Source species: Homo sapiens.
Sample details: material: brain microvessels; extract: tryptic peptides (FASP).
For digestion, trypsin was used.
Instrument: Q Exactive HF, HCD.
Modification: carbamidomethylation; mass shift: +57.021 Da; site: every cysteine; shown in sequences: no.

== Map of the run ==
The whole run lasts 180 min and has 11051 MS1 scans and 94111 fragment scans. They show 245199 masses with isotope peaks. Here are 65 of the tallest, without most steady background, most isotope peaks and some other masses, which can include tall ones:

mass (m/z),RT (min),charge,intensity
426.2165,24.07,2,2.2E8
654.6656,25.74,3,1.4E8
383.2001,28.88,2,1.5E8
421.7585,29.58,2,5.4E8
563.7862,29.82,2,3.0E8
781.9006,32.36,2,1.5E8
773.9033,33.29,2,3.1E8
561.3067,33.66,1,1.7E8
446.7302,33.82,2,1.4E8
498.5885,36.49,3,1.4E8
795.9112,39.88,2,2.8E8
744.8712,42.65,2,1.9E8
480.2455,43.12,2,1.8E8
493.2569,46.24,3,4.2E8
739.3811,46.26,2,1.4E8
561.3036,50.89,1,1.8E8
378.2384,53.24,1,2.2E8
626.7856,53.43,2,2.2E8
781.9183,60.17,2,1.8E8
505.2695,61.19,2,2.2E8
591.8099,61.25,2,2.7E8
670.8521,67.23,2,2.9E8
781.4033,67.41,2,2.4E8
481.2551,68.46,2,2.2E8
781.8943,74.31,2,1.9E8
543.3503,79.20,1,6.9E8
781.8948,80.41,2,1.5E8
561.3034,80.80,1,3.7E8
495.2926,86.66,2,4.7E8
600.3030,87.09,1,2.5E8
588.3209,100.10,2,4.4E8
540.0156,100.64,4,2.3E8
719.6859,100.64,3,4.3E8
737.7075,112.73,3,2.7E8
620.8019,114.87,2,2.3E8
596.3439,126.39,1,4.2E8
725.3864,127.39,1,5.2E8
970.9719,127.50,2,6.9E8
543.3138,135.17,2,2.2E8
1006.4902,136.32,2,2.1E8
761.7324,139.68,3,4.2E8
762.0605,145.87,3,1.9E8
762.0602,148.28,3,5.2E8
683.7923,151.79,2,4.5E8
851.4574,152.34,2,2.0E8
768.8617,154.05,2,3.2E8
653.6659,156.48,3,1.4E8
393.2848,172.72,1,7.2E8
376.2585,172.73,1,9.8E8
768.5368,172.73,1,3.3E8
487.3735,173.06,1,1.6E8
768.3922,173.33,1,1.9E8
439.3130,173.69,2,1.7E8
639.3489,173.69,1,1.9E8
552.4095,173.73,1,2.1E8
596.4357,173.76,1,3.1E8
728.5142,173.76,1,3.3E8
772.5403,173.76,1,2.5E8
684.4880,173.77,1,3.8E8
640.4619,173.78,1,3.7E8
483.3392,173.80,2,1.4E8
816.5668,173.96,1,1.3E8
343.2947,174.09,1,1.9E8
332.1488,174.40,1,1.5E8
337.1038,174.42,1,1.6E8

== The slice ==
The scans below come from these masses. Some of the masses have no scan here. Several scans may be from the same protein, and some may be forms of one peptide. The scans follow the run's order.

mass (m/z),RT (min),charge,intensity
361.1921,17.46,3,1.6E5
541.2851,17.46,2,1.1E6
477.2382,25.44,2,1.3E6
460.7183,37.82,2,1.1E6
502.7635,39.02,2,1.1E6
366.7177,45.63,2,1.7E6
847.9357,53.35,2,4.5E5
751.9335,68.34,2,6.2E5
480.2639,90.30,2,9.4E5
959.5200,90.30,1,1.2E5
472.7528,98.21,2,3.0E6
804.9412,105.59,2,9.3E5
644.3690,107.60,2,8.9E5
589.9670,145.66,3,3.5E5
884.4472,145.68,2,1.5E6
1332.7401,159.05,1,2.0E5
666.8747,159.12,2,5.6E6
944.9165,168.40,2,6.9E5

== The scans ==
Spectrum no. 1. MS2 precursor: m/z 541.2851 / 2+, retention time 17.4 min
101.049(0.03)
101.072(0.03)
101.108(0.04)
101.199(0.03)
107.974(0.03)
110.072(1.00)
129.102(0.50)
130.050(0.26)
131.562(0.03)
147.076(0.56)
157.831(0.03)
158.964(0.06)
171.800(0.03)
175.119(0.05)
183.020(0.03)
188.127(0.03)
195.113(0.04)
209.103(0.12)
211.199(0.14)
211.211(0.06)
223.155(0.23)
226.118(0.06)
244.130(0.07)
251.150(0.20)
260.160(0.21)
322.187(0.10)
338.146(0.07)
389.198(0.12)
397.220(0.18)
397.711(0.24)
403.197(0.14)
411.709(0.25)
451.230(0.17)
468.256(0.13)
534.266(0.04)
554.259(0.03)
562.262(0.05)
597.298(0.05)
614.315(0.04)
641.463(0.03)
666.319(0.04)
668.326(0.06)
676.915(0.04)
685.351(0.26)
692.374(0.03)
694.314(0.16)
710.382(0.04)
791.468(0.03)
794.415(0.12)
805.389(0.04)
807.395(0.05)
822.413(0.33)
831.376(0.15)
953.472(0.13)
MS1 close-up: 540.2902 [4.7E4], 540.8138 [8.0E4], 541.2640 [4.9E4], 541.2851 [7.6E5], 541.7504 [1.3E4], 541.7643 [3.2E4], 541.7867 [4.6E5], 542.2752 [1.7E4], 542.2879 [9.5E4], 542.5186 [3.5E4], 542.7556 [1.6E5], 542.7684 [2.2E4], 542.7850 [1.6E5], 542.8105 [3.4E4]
Peak annotations: H immonium at 110.07, y(1) at 147.08, b(7) at 822.41, y(1)-NH3 at 130.05, b(6) at 685.35, b(7)++ at 411.71, HI-CO internal at 223.16, y(2) at 260.16, HI internal at 251.15, y(3) at 397.22, y(4)-NH3 at 451.23, b(7)-NH3++ at 403.20, y(4) at 468.26, y(8) at 953.47, a(7) at 794.42, AH internal at 209.10, AHI internal at 322.19, b(2) at 244.13, EAH internal at 338.15, b(6)-NH3 at 668.33, b(2)-H2O at 226.12, y(5) at 597.30, a(1) at 101.11, y(6) at 710.38, b(7)-NH3 at 805.39, b(5) at 614.32, y(6)-H2O at 692.37, Q immonium at 101.07
Candidates, best first:
- KDQLEAHIQ [secure, 99%]

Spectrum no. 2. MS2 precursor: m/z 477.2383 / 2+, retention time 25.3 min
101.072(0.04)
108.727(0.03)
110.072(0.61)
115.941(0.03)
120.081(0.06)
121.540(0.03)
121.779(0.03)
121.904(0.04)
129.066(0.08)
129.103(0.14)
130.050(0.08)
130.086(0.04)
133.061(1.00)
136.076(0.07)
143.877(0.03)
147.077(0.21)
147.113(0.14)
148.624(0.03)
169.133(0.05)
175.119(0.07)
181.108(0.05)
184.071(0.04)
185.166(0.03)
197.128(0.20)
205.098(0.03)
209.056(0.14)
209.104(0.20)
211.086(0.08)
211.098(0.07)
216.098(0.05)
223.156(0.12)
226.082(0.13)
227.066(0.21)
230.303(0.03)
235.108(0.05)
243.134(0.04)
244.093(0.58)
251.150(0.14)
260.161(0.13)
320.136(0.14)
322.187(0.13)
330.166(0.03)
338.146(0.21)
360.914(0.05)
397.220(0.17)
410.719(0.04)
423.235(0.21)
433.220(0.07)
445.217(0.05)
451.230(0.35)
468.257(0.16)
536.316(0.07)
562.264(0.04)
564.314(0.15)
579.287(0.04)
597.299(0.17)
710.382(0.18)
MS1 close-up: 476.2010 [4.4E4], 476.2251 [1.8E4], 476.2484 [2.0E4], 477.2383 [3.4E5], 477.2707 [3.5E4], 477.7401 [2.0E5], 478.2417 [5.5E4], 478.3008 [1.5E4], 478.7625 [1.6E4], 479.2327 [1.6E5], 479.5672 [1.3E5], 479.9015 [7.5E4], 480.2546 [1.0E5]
Against scan 1, this peptide measures about 128.09 Da lighter. The peaks in common include scan 1's y(1), y(2), y(3), y(4), y(5) and y(6).
Peak annotations: H immonium at 110.07, b(2) at 244.09, y(4)-NH3 at 451.23, EAH internal at 338.15, y(1) at 147.08, b(2)-NH3 at 227.07, AH internal at 209.10, y(6) at 710.38, y(3) at 397.22, y(5) at 597.30, y(4) at 468.26, EAH-H2O internal at 320.14, HI internal at 251.15, AHI internal at 322.19, y(2) at 260.16, b(2)-H2O at 226.08, HI-CO internal at 223.16, y(1)-NH3 at 130.05, y(1)-H2O at 129.07, AH-CO internal at 181.11, a(2) at 216.10, y(2)-NH3 at 243.13, y(7)-H2O++ at 410.72, y(5)-H2O at 579.29, Q immonium at 101.07
Candidates, best first:
- DQLEAHIQ [secure, 99%]

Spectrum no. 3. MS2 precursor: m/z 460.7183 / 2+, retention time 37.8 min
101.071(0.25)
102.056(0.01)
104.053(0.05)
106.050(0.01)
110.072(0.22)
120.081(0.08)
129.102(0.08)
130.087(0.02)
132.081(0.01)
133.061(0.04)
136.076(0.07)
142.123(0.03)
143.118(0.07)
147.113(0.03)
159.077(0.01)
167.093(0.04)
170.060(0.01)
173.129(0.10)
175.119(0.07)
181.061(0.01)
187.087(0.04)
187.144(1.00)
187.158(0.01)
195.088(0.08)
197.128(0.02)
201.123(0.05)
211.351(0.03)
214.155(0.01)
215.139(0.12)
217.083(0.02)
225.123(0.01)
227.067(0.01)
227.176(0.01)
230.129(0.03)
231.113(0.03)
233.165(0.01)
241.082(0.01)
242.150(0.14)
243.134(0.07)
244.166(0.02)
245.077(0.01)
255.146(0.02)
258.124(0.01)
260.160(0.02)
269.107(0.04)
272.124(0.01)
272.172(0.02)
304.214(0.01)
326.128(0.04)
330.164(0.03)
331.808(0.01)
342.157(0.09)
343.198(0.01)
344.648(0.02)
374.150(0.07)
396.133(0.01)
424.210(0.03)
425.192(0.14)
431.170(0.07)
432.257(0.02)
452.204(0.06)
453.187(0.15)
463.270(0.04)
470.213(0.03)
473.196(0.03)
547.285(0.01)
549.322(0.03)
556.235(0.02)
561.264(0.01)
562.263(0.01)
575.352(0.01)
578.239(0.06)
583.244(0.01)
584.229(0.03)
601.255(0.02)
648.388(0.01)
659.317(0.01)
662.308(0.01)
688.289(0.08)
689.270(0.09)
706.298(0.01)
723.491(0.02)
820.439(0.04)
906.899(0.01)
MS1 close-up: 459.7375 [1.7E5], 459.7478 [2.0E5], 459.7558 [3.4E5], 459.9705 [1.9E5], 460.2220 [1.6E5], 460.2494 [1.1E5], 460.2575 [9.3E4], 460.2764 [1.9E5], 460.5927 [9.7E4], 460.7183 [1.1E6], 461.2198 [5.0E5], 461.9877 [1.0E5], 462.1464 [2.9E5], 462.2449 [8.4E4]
Peak annotations: a(2) at 187.14, Q immonium at 101.07, H immonium at 110.07, LQ internal at 242.15, b(2) at 215.14, y(6)-NH3 at 689.27, FGH internal at 342.16, y(6)-H2O at 688.29, GH internal at 195.09, F immonium at 120.08, y(3) at 374.15, y(4) at 431.17, precursor-NH3++ at 452.20, y(5) at 578.24, M immonium at 104.05, GH-CO internal at 167.09, HM internal at 269.11, GHM internal at 326.13, FGHM internal at 473.20, QFGH internal at 470.21, b(2)-H2O at 197.13, y(6)-H2O++ at 344.65, y(1) at 106.05, b(5) at 547.29, LQ-CO internal at 214.16, b(3) at 343.20, y(6) at 706.30
Candidates, best first:
- TLQFGHMS [secure, 98%]

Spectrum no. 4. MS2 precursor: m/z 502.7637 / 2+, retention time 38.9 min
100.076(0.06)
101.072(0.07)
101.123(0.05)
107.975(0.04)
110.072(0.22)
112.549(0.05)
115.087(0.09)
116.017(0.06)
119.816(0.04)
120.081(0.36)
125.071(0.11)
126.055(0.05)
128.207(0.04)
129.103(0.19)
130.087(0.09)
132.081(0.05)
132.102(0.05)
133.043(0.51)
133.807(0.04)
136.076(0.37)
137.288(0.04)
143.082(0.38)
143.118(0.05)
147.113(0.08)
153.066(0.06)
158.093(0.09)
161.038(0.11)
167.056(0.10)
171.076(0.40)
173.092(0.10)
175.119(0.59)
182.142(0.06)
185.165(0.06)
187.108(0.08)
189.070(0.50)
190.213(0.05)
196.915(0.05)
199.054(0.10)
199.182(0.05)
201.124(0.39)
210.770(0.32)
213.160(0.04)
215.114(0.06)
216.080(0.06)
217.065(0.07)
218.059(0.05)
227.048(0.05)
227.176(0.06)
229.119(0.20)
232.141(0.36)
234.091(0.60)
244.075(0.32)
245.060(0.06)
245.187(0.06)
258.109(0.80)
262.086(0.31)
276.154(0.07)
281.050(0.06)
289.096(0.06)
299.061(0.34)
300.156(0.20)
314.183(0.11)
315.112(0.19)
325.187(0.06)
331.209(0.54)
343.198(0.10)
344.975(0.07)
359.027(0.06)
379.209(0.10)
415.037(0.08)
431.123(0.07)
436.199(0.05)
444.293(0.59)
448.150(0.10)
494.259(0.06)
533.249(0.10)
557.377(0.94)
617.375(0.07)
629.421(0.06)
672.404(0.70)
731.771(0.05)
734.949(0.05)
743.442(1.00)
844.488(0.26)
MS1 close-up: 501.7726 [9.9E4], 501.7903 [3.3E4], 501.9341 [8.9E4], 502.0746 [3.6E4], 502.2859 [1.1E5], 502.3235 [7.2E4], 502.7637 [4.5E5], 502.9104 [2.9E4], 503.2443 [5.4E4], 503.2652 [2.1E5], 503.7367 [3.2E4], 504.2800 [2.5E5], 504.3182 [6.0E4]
Peak annotations: y(7) at 743.44, y(5) at 557.38, y(6) at 672.40, a(2) at 234.09, y(4) at 444.29, y(1) at 175.12, y(3) at 331.21, a(1) at 133.04, DL-CO internal at 201.12, y(2) at 232.14, b(2)-H2O at 244.08, b(2) at 262.09, y(8) at 844.49, ADL internal at 300.16, DL internal at 229.12, b(3)-H2O at 315.11, y(3)-NH3 at 314.18, b(4) at 448.15, TA internal at 173.09, y(1)-NH3 at 158.09, y(2)-NH3 at 215.11, LL internal at 227.18, LV-CO internal at 185.17, LL-CO internal at 199.18, LV internal at 213.16
Candidates, best first:
- CTADLLVGR [secure, 99%]

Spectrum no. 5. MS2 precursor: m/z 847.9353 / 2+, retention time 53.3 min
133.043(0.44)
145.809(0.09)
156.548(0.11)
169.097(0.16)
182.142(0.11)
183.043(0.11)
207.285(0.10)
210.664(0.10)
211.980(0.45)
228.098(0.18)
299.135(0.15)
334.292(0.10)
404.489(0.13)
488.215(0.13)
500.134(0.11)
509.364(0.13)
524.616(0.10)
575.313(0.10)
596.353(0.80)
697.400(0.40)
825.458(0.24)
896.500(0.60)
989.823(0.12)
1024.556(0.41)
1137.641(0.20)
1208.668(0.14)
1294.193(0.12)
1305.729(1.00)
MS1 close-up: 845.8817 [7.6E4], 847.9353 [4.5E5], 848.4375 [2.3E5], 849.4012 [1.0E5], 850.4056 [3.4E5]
Peak annotations: y(13) at 1305.73, y(6) at 596.35, y(9) at 896.50, C(cam) immonium at 133.04, y(10) at 1024.56, y(7) at 697.40, y(8) at 825.46, y(11) at 1137.64, AP internal at 169.10, y(12) at 1208.67
Candidates, best first:
- TGCAPALQAQTPGLGPR [secure, 99%]

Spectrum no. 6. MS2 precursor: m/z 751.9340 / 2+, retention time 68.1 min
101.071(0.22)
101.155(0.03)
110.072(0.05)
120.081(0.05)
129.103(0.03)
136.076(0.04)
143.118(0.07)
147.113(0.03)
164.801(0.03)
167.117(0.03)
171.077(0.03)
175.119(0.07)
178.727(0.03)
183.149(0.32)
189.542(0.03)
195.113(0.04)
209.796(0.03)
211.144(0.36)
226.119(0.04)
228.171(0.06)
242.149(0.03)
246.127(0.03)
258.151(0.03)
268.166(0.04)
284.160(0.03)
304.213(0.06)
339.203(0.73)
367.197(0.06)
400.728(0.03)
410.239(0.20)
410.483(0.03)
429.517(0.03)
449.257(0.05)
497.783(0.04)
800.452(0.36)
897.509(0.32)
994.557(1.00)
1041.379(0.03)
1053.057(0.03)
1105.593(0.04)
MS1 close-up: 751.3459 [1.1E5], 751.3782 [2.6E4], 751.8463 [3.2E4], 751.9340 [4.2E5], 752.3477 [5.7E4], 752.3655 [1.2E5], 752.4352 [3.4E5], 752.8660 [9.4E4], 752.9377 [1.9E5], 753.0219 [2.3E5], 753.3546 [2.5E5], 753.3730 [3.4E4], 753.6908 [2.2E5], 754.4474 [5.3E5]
Peak annotations: y(10) at 994.56, PLQ internal at 339.20, PL internal at 211.14, PL-CO internal at 183.15, Q immonium at 101.07, a(2) at 143.12, y(9)++ at 449.26, PP internal at 195.11, y(10)++ at 497.78, y(11)-NH3 at 1105.59, b(3) at 268.17, QP internal at 226.12, y(8)++ at 400.73, y(1) at 147.11, y(1)-H2O at 129.10, LQ internal at 242.15, PP-CO internal at 167.12
Candidates, best first:
- AVPLQPPPPLTSASK [secure, 99%]

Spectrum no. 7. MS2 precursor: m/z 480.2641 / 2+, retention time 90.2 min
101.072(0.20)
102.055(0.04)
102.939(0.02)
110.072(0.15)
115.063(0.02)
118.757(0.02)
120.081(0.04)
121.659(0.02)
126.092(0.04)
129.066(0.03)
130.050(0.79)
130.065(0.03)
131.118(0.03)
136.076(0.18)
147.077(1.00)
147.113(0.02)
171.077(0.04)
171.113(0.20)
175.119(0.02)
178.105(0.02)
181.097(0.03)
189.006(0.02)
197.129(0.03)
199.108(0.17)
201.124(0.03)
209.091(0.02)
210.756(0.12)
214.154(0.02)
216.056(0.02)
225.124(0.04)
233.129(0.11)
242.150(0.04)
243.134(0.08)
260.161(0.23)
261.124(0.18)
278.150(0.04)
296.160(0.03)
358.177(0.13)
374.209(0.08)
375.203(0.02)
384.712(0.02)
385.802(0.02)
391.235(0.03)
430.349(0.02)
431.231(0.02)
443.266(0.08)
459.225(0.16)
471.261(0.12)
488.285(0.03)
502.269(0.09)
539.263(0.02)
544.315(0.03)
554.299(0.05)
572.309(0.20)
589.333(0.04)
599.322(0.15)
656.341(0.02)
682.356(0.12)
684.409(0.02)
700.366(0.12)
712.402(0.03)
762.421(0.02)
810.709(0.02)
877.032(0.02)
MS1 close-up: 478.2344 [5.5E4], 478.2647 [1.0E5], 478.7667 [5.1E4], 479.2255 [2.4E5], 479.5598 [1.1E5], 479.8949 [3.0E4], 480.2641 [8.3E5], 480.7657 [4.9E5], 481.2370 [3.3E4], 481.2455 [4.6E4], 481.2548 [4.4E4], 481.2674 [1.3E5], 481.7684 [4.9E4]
Peak annotations: y(1) at 147.08, y(1)-NH3 at 130.05, y(2) at 260.16, a(2) at 171.11, b(5) at 572.31, Q immonium at 101.07, PY internal at 261.12, Y immonium at 136.08, b(2) at 199.11, b(4) at 459.23, PPYLQ internal at 599.32, PPY internal at 358.18, b(6)-H2O at 682.36, precursor-H2O++ at 471.26, b(6) at 700.37, PY-CO internal at 233.13, PYLQ internal at 502.27, y(2)-NH3 at 243.13, PYL internal at 374.21, b(5)-H2O at 554.30, b(3)-H2O at 278.15, y(2)-H2O at 242.15, y(1)-H2O at 129.07, b(2)-H2O at 181.10, a(5) at 544.32, b(3) at 296.16, PPYLQL internal at 712.40, a(4) at 431.23
Candidates, best first:
- TPPYLQLQ [secure, 99%]

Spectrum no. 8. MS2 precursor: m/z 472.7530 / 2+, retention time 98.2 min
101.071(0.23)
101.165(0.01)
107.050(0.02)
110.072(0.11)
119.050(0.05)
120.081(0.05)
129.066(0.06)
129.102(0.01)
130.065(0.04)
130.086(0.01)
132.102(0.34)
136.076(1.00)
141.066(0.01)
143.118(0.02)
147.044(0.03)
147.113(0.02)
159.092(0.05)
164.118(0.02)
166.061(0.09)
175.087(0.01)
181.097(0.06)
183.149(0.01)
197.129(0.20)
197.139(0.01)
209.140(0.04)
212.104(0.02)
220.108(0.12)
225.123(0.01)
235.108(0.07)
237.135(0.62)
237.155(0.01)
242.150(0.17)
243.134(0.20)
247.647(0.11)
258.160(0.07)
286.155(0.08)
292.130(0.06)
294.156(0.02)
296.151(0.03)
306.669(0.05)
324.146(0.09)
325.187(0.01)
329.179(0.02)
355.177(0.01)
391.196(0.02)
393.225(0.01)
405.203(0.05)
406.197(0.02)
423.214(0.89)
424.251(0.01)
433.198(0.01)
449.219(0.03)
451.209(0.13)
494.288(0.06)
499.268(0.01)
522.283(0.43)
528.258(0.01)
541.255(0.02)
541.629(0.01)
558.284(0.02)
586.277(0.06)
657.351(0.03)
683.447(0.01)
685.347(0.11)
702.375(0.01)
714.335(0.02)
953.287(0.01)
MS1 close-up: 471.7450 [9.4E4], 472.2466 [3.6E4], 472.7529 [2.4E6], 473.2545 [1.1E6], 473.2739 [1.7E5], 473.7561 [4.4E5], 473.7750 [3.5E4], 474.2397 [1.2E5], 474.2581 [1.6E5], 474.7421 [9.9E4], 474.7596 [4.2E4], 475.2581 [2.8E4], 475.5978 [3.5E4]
Peak annotations: Y immonium at 136.08, b(3) at 423.21, b(2) at 237.14, b(4) at 522.28, y(1) at 132.10, Q immonium at 101.07, y(2)-NH3 at 243.13, y(2)-H2O at 242.15, H immonium at 110.07, b(5) at 685.35, HW internal at 324.15, WV internal at 286.16, WV-CO internal at 258.16, HWVY internal at 586.28, YQ internal at 292.13, a(4) at 494.29, b(3)-H2O at 405.20, W immonium at 159.09, a(2) at 209.14, HW-CO internal at 296.15, a(5) at 657.35, WVY internal at 449.22, y(3)-NH3 at 406.20, VYQ internal at 391.20
Candidates, best first:
- VHWVYQL [probable, 95%]

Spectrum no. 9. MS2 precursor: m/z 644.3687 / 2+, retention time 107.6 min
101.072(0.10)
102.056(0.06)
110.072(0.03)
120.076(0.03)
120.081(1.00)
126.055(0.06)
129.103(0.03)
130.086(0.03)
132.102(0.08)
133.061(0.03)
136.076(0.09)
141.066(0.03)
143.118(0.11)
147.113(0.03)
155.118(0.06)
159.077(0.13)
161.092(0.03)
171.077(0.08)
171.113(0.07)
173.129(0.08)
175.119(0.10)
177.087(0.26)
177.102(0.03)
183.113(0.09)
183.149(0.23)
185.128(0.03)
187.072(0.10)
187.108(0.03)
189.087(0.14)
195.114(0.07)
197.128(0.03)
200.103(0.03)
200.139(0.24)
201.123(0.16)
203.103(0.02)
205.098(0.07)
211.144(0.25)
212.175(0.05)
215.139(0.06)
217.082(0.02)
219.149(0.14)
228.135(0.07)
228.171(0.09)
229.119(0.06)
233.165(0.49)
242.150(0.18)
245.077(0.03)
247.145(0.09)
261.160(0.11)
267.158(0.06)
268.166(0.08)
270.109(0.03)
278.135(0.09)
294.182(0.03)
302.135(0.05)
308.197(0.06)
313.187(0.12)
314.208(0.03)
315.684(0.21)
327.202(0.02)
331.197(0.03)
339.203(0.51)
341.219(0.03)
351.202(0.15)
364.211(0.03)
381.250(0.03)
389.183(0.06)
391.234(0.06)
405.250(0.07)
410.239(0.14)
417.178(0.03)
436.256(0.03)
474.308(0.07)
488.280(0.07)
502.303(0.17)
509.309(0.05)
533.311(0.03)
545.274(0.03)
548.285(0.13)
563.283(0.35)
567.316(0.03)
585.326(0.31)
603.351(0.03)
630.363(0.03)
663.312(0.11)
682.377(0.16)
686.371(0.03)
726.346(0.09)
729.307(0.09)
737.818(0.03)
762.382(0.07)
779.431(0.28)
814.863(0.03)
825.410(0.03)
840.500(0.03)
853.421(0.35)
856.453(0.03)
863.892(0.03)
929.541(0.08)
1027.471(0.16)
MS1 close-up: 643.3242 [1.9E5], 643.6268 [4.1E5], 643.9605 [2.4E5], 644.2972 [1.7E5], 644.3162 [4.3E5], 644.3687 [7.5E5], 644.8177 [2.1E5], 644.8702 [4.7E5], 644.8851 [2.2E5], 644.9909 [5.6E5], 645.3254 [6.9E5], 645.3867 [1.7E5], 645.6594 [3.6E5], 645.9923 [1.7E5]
Peak annotations: y(6) at 585.33, y(8) at 779.43, y(2) at 177.09, y(7) at 682.38, y(2)-H2O at 159.08, a(2) at 143.12, Q immonium at 101.07, y(3) at 278.14, b(3) at 268.17, b(2) at 171.11, b(5) at 509.31, b(4) at 381.25, y(6)-H2O at 567.32
Candidates, best first:
- AVPLQPPPPLTSA [secure, 99%]

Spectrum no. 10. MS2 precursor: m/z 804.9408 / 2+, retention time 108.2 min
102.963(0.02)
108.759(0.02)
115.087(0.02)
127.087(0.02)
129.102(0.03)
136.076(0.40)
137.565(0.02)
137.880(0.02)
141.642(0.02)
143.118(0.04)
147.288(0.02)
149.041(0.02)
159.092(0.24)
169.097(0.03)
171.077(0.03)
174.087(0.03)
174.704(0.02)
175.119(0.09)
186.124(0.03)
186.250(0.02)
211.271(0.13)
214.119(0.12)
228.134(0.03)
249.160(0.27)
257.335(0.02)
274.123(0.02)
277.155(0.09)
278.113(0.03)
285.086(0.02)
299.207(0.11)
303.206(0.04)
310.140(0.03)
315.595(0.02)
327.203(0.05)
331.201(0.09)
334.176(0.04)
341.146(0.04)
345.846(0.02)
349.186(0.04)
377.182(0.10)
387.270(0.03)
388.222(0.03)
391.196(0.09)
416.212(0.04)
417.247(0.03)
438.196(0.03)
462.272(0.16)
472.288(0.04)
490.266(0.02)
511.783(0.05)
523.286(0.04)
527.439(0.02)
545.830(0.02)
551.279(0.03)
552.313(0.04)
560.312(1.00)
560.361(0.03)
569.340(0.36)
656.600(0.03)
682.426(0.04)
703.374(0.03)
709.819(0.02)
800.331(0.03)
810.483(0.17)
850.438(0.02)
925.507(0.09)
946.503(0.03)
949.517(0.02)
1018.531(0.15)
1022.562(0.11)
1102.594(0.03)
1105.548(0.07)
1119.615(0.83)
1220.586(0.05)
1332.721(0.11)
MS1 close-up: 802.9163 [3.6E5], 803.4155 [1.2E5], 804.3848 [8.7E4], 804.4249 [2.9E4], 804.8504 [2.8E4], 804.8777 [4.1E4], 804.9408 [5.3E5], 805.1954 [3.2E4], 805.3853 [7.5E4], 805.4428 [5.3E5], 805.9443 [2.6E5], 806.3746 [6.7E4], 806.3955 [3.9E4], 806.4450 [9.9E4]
Peak annotations: y(10)++ at 560.31, y(10) at 1119.62, Y immonium at 136.08, y(5) at 569.34, a(2) at 249.16, y(7) at 810.48, a(5) at 462.27, GGV internal at 214.12, y(9) at 1022.56, y(13) at 1332.72, b(4) at 391.20, b(2) at 277.16, y(1) at 175.12, y(8) at 925.51, y(9)++ at 511.78, LGGV internal at 327.20, PDQ internal at 341.15, y(6) at 682.43, b(3) at 334.18, y(5)-NH3 at 552.31, y(4) at 472.29, PPDQ internal at 438.20, PPD internal at 310.14, PPDQL internal at 551.28, y(10)-NH3 at 1102.59, LGG internal at 228.13, b(5) at 490.27
Candidates, best first:
- YLGGVPPDQLPPSLR [secure, 99%]

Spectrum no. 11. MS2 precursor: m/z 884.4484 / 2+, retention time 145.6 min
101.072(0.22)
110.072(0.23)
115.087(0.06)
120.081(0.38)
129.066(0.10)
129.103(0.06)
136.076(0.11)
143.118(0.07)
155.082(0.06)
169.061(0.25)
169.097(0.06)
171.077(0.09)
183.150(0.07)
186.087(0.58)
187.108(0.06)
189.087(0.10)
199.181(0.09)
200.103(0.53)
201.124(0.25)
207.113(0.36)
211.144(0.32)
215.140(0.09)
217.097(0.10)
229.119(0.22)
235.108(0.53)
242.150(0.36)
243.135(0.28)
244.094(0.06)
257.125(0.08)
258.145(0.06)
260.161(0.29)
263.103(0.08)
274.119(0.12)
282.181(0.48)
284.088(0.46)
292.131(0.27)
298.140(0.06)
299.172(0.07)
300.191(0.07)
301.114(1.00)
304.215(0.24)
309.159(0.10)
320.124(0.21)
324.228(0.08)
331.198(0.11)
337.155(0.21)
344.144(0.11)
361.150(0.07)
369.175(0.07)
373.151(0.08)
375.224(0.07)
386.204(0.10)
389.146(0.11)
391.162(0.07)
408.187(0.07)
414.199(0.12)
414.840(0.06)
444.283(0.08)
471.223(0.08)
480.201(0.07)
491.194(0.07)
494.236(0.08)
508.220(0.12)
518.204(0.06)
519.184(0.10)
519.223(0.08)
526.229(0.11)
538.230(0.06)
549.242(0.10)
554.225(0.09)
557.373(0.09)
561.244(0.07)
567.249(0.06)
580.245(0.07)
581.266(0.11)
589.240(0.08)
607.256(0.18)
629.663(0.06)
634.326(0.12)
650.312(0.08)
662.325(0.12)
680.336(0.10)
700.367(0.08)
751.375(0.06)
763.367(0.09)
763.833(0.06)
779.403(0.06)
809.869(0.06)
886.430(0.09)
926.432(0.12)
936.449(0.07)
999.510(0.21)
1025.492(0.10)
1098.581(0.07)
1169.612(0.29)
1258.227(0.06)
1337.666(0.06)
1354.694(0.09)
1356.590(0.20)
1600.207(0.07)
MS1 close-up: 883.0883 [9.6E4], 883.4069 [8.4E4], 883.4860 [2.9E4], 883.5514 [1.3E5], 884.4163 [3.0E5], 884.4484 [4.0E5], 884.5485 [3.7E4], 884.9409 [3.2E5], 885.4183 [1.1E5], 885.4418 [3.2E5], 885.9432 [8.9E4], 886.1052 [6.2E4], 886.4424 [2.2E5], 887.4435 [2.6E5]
Peak annotations: b(3) at 301.11, b(2) at 186.09, b(3)-NH3 at 284.09, y(12) at 1169.61, b(2)-NH3 at 169.06, H immonium at 110.07, Q immonium at 101.07, y(10) at 999.51, b(4) at 414.20, b(6)-H2O at 581.27, a(4) at 386.20, y(9) at 886.43, y(14) at 1354.69, y(2)-H2O at 215.14, y(7) at 700.37, GQA internal at 257.13, b(5) at 471.22, LGQ internal at 299.17, y(11) at 1098.58, DAG internal at 244.09, y(14)-NH3 at 1337.67, b(8)-H2O at 751.38
Candidates, best first:
- GQDLGQAVLDAGHSVSTL [secure, 99%]

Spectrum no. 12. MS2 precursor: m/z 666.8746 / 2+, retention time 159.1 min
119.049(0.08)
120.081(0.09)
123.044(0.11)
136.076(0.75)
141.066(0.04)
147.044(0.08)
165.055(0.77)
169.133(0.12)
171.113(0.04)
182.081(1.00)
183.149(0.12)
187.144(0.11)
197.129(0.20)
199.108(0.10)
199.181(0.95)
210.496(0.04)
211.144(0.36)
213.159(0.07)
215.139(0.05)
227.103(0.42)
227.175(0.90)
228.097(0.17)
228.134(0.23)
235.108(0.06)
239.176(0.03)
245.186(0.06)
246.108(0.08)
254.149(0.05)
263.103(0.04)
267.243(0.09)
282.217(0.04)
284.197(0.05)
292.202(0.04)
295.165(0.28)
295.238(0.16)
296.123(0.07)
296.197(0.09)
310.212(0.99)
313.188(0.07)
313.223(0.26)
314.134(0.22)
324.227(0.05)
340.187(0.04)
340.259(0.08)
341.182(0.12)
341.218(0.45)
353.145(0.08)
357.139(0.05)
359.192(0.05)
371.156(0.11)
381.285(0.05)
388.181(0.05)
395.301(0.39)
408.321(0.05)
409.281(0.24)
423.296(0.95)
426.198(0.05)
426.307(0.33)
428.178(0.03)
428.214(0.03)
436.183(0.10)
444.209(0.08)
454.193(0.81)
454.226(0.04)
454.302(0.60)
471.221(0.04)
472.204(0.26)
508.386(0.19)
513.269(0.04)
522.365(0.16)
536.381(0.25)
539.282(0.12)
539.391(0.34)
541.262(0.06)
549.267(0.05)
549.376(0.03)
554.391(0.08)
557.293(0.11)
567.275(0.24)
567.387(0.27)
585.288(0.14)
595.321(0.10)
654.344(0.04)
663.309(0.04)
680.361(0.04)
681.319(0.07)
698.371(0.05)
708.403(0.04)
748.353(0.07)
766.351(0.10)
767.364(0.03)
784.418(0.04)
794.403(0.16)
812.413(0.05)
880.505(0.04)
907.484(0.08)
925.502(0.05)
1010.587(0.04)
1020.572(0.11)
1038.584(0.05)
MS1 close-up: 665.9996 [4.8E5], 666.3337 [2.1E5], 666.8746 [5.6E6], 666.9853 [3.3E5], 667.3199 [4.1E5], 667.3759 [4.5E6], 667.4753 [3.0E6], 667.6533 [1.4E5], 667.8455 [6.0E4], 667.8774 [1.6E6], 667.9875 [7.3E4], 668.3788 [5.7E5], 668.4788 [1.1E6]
Peak annotations: y(1) at 182.08, a(2) at 199.18, b(2) at 227.18, Y immonium at 136.08, b(5) at 454.30, LLGG internal at 341.22, a(6) at 539.39, a(5) at 426.31, y(2) at 295.17, b(6) at 567.39, PESGT internal at 472.20, LGG internal at 228.13, PES internal at 314.13, SGT-H2O internal at 228.10, PESGTI internal at 585.29, PESG internal at 371.16, b(11)-H2O at 1020.57, b(3) at 340.26, SGT internal at 246.11, y(7)-H2O at 748.35, PES-H2O internal at 296.12, b(11) at 1038.58, SGTI internal at 359.19, LLG internal at 284.20, LPE internal at 340.19, a(11) at 1010.59, b(9) at 880.51, b(6)-H2O at 549.38
Candidates, best first:
- LLLGGLPESGTIY [secure, 99%]

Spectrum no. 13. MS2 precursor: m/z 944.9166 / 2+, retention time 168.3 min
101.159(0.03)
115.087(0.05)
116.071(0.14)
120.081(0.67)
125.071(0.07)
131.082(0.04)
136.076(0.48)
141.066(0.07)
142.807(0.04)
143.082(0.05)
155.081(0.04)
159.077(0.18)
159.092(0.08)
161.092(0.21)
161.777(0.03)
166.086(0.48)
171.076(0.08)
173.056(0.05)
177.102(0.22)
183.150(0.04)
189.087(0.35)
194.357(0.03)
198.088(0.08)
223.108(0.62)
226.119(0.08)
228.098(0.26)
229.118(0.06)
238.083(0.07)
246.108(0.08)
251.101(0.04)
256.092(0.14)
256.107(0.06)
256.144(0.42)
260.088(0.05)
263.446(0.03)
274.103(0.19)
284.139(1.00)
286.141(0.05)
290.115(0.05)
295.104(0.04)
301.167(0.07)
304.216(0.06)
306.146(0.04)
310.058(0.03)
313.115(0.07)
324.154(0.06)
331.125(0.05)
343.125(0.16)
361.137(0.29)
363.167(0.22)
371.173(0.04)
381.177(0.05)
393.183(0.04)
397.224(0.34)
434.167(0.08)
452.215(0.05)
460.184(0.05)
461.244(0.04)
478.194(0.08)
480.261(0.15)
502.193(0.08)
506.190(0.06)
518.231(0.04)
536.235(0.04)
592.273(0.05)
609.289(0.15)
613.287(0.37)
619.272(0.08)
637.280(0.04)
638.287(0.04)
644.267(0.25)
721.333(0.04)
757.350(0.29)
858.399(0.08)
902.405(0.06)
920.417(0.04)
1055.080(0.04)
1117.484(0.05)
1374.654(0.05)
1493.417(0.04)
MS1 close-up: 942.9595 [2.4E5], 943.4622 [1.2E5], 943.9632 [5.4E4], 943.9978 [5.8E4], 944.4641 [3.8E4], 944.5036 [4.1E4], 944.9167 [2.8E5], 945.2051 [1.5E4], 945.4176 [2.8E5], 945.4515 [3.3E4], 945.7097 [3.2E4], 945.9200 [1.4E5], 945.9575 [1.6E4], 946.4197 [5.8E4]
Peak annotations: PW internal at 284.14, F immonium at 120.08, y(2) at 223.11, Y immonium at 136.08, y(1) at 166.09, PW-CO internal at 256.14, b(2) at 189.09, PWL internal at 397.22, b(4) at 361.14, b(7) at 757.35, b(3)-H2O at 228.10, b(6) at 644.27, y(4)-H2O at 363.17, a(2) at 161.09, TGD internal at 274.10, TG internal at 159.08, b(4)-H2O at 343.13, y(6) at 609.29, TGD-H2O internal at 256.09, b(8) at 858.40, y(5)-H2O at 478.19, W immonium at 159.09, b(3) at 246.11, b(2)-H2O at 171.08, TG-H2O internal at 141.07, y(3) at 324.15, LD internal at 229.12, b(11) at 1117.48, y(4) at 381.18, DGS internal at 260.09, LDG internal at 286.14, DGTG internal at 331.13, GD internal at 173.06, y(3)-H2O at 306.15, SY internal at 251.10, TG-CO internal at 131.08
Candidates, best first:
- STGDPWLTDGSYLDGTGF [secure, 99%]

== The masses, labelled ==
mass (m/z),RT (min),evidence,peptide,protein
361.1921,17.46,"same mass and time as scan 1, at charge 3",KDQLEAHIQ,LAMA5
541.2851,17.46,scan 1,KDQLEAHIQ,LAMA5
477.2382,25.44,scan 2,DQLEAHIQ,LAMA5
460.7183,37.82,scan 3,TLQFGHMS,LAMA5
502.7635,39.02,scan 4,CTADLLVGR,LAMA5
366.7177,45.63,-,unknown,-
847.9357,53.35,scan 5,TGCAPALQAQTPGLGPR,LAMA5
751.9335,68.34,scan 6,AVPLQPPPPLTSASK,LAMA5
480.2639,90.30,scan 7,TPPYLQLQ,LAMA5
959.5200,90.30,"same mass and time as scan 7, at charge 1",TPPYLQLQ,LAMA5
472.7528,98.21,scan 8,VHWVYQL,LAMA5
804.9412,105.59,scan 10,YLGGVPPDQLPPSLR,LAMA5
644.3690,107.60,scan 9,AVPLQPPPPLTSA,LAMA5
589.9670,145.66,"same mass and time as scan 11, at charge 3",GQDLGQAVLDAGHSVSTL,LAMA5
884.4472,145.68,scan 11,GQDLGQAVLDAGHSVSTL,LAMA5
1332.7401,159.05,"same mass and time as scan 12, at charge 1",LLLGGLPESGTIY,LAMA5
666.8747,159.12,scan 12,LLLGGLPESGTIY,LAMA5
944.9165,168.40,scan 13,STGDPWLTDGSYLDGTGF,LAMA5

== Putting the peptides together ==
- Scans 1, 2, 3, 4, 5, 6, 7, 8, 9, 10, 11, 12 and 13: 13 peptides of Laminin subunit alpha-5 (LAMA5, O15230). These scans cover residues 2604-2612, 2669-2686, 2804-2810, 2836-2843, 2934-2951, 3011-3025, 3064-3078, 3115-3123, 3244-3256, 3290-3306 and 3566-3573 of its 3695 residues.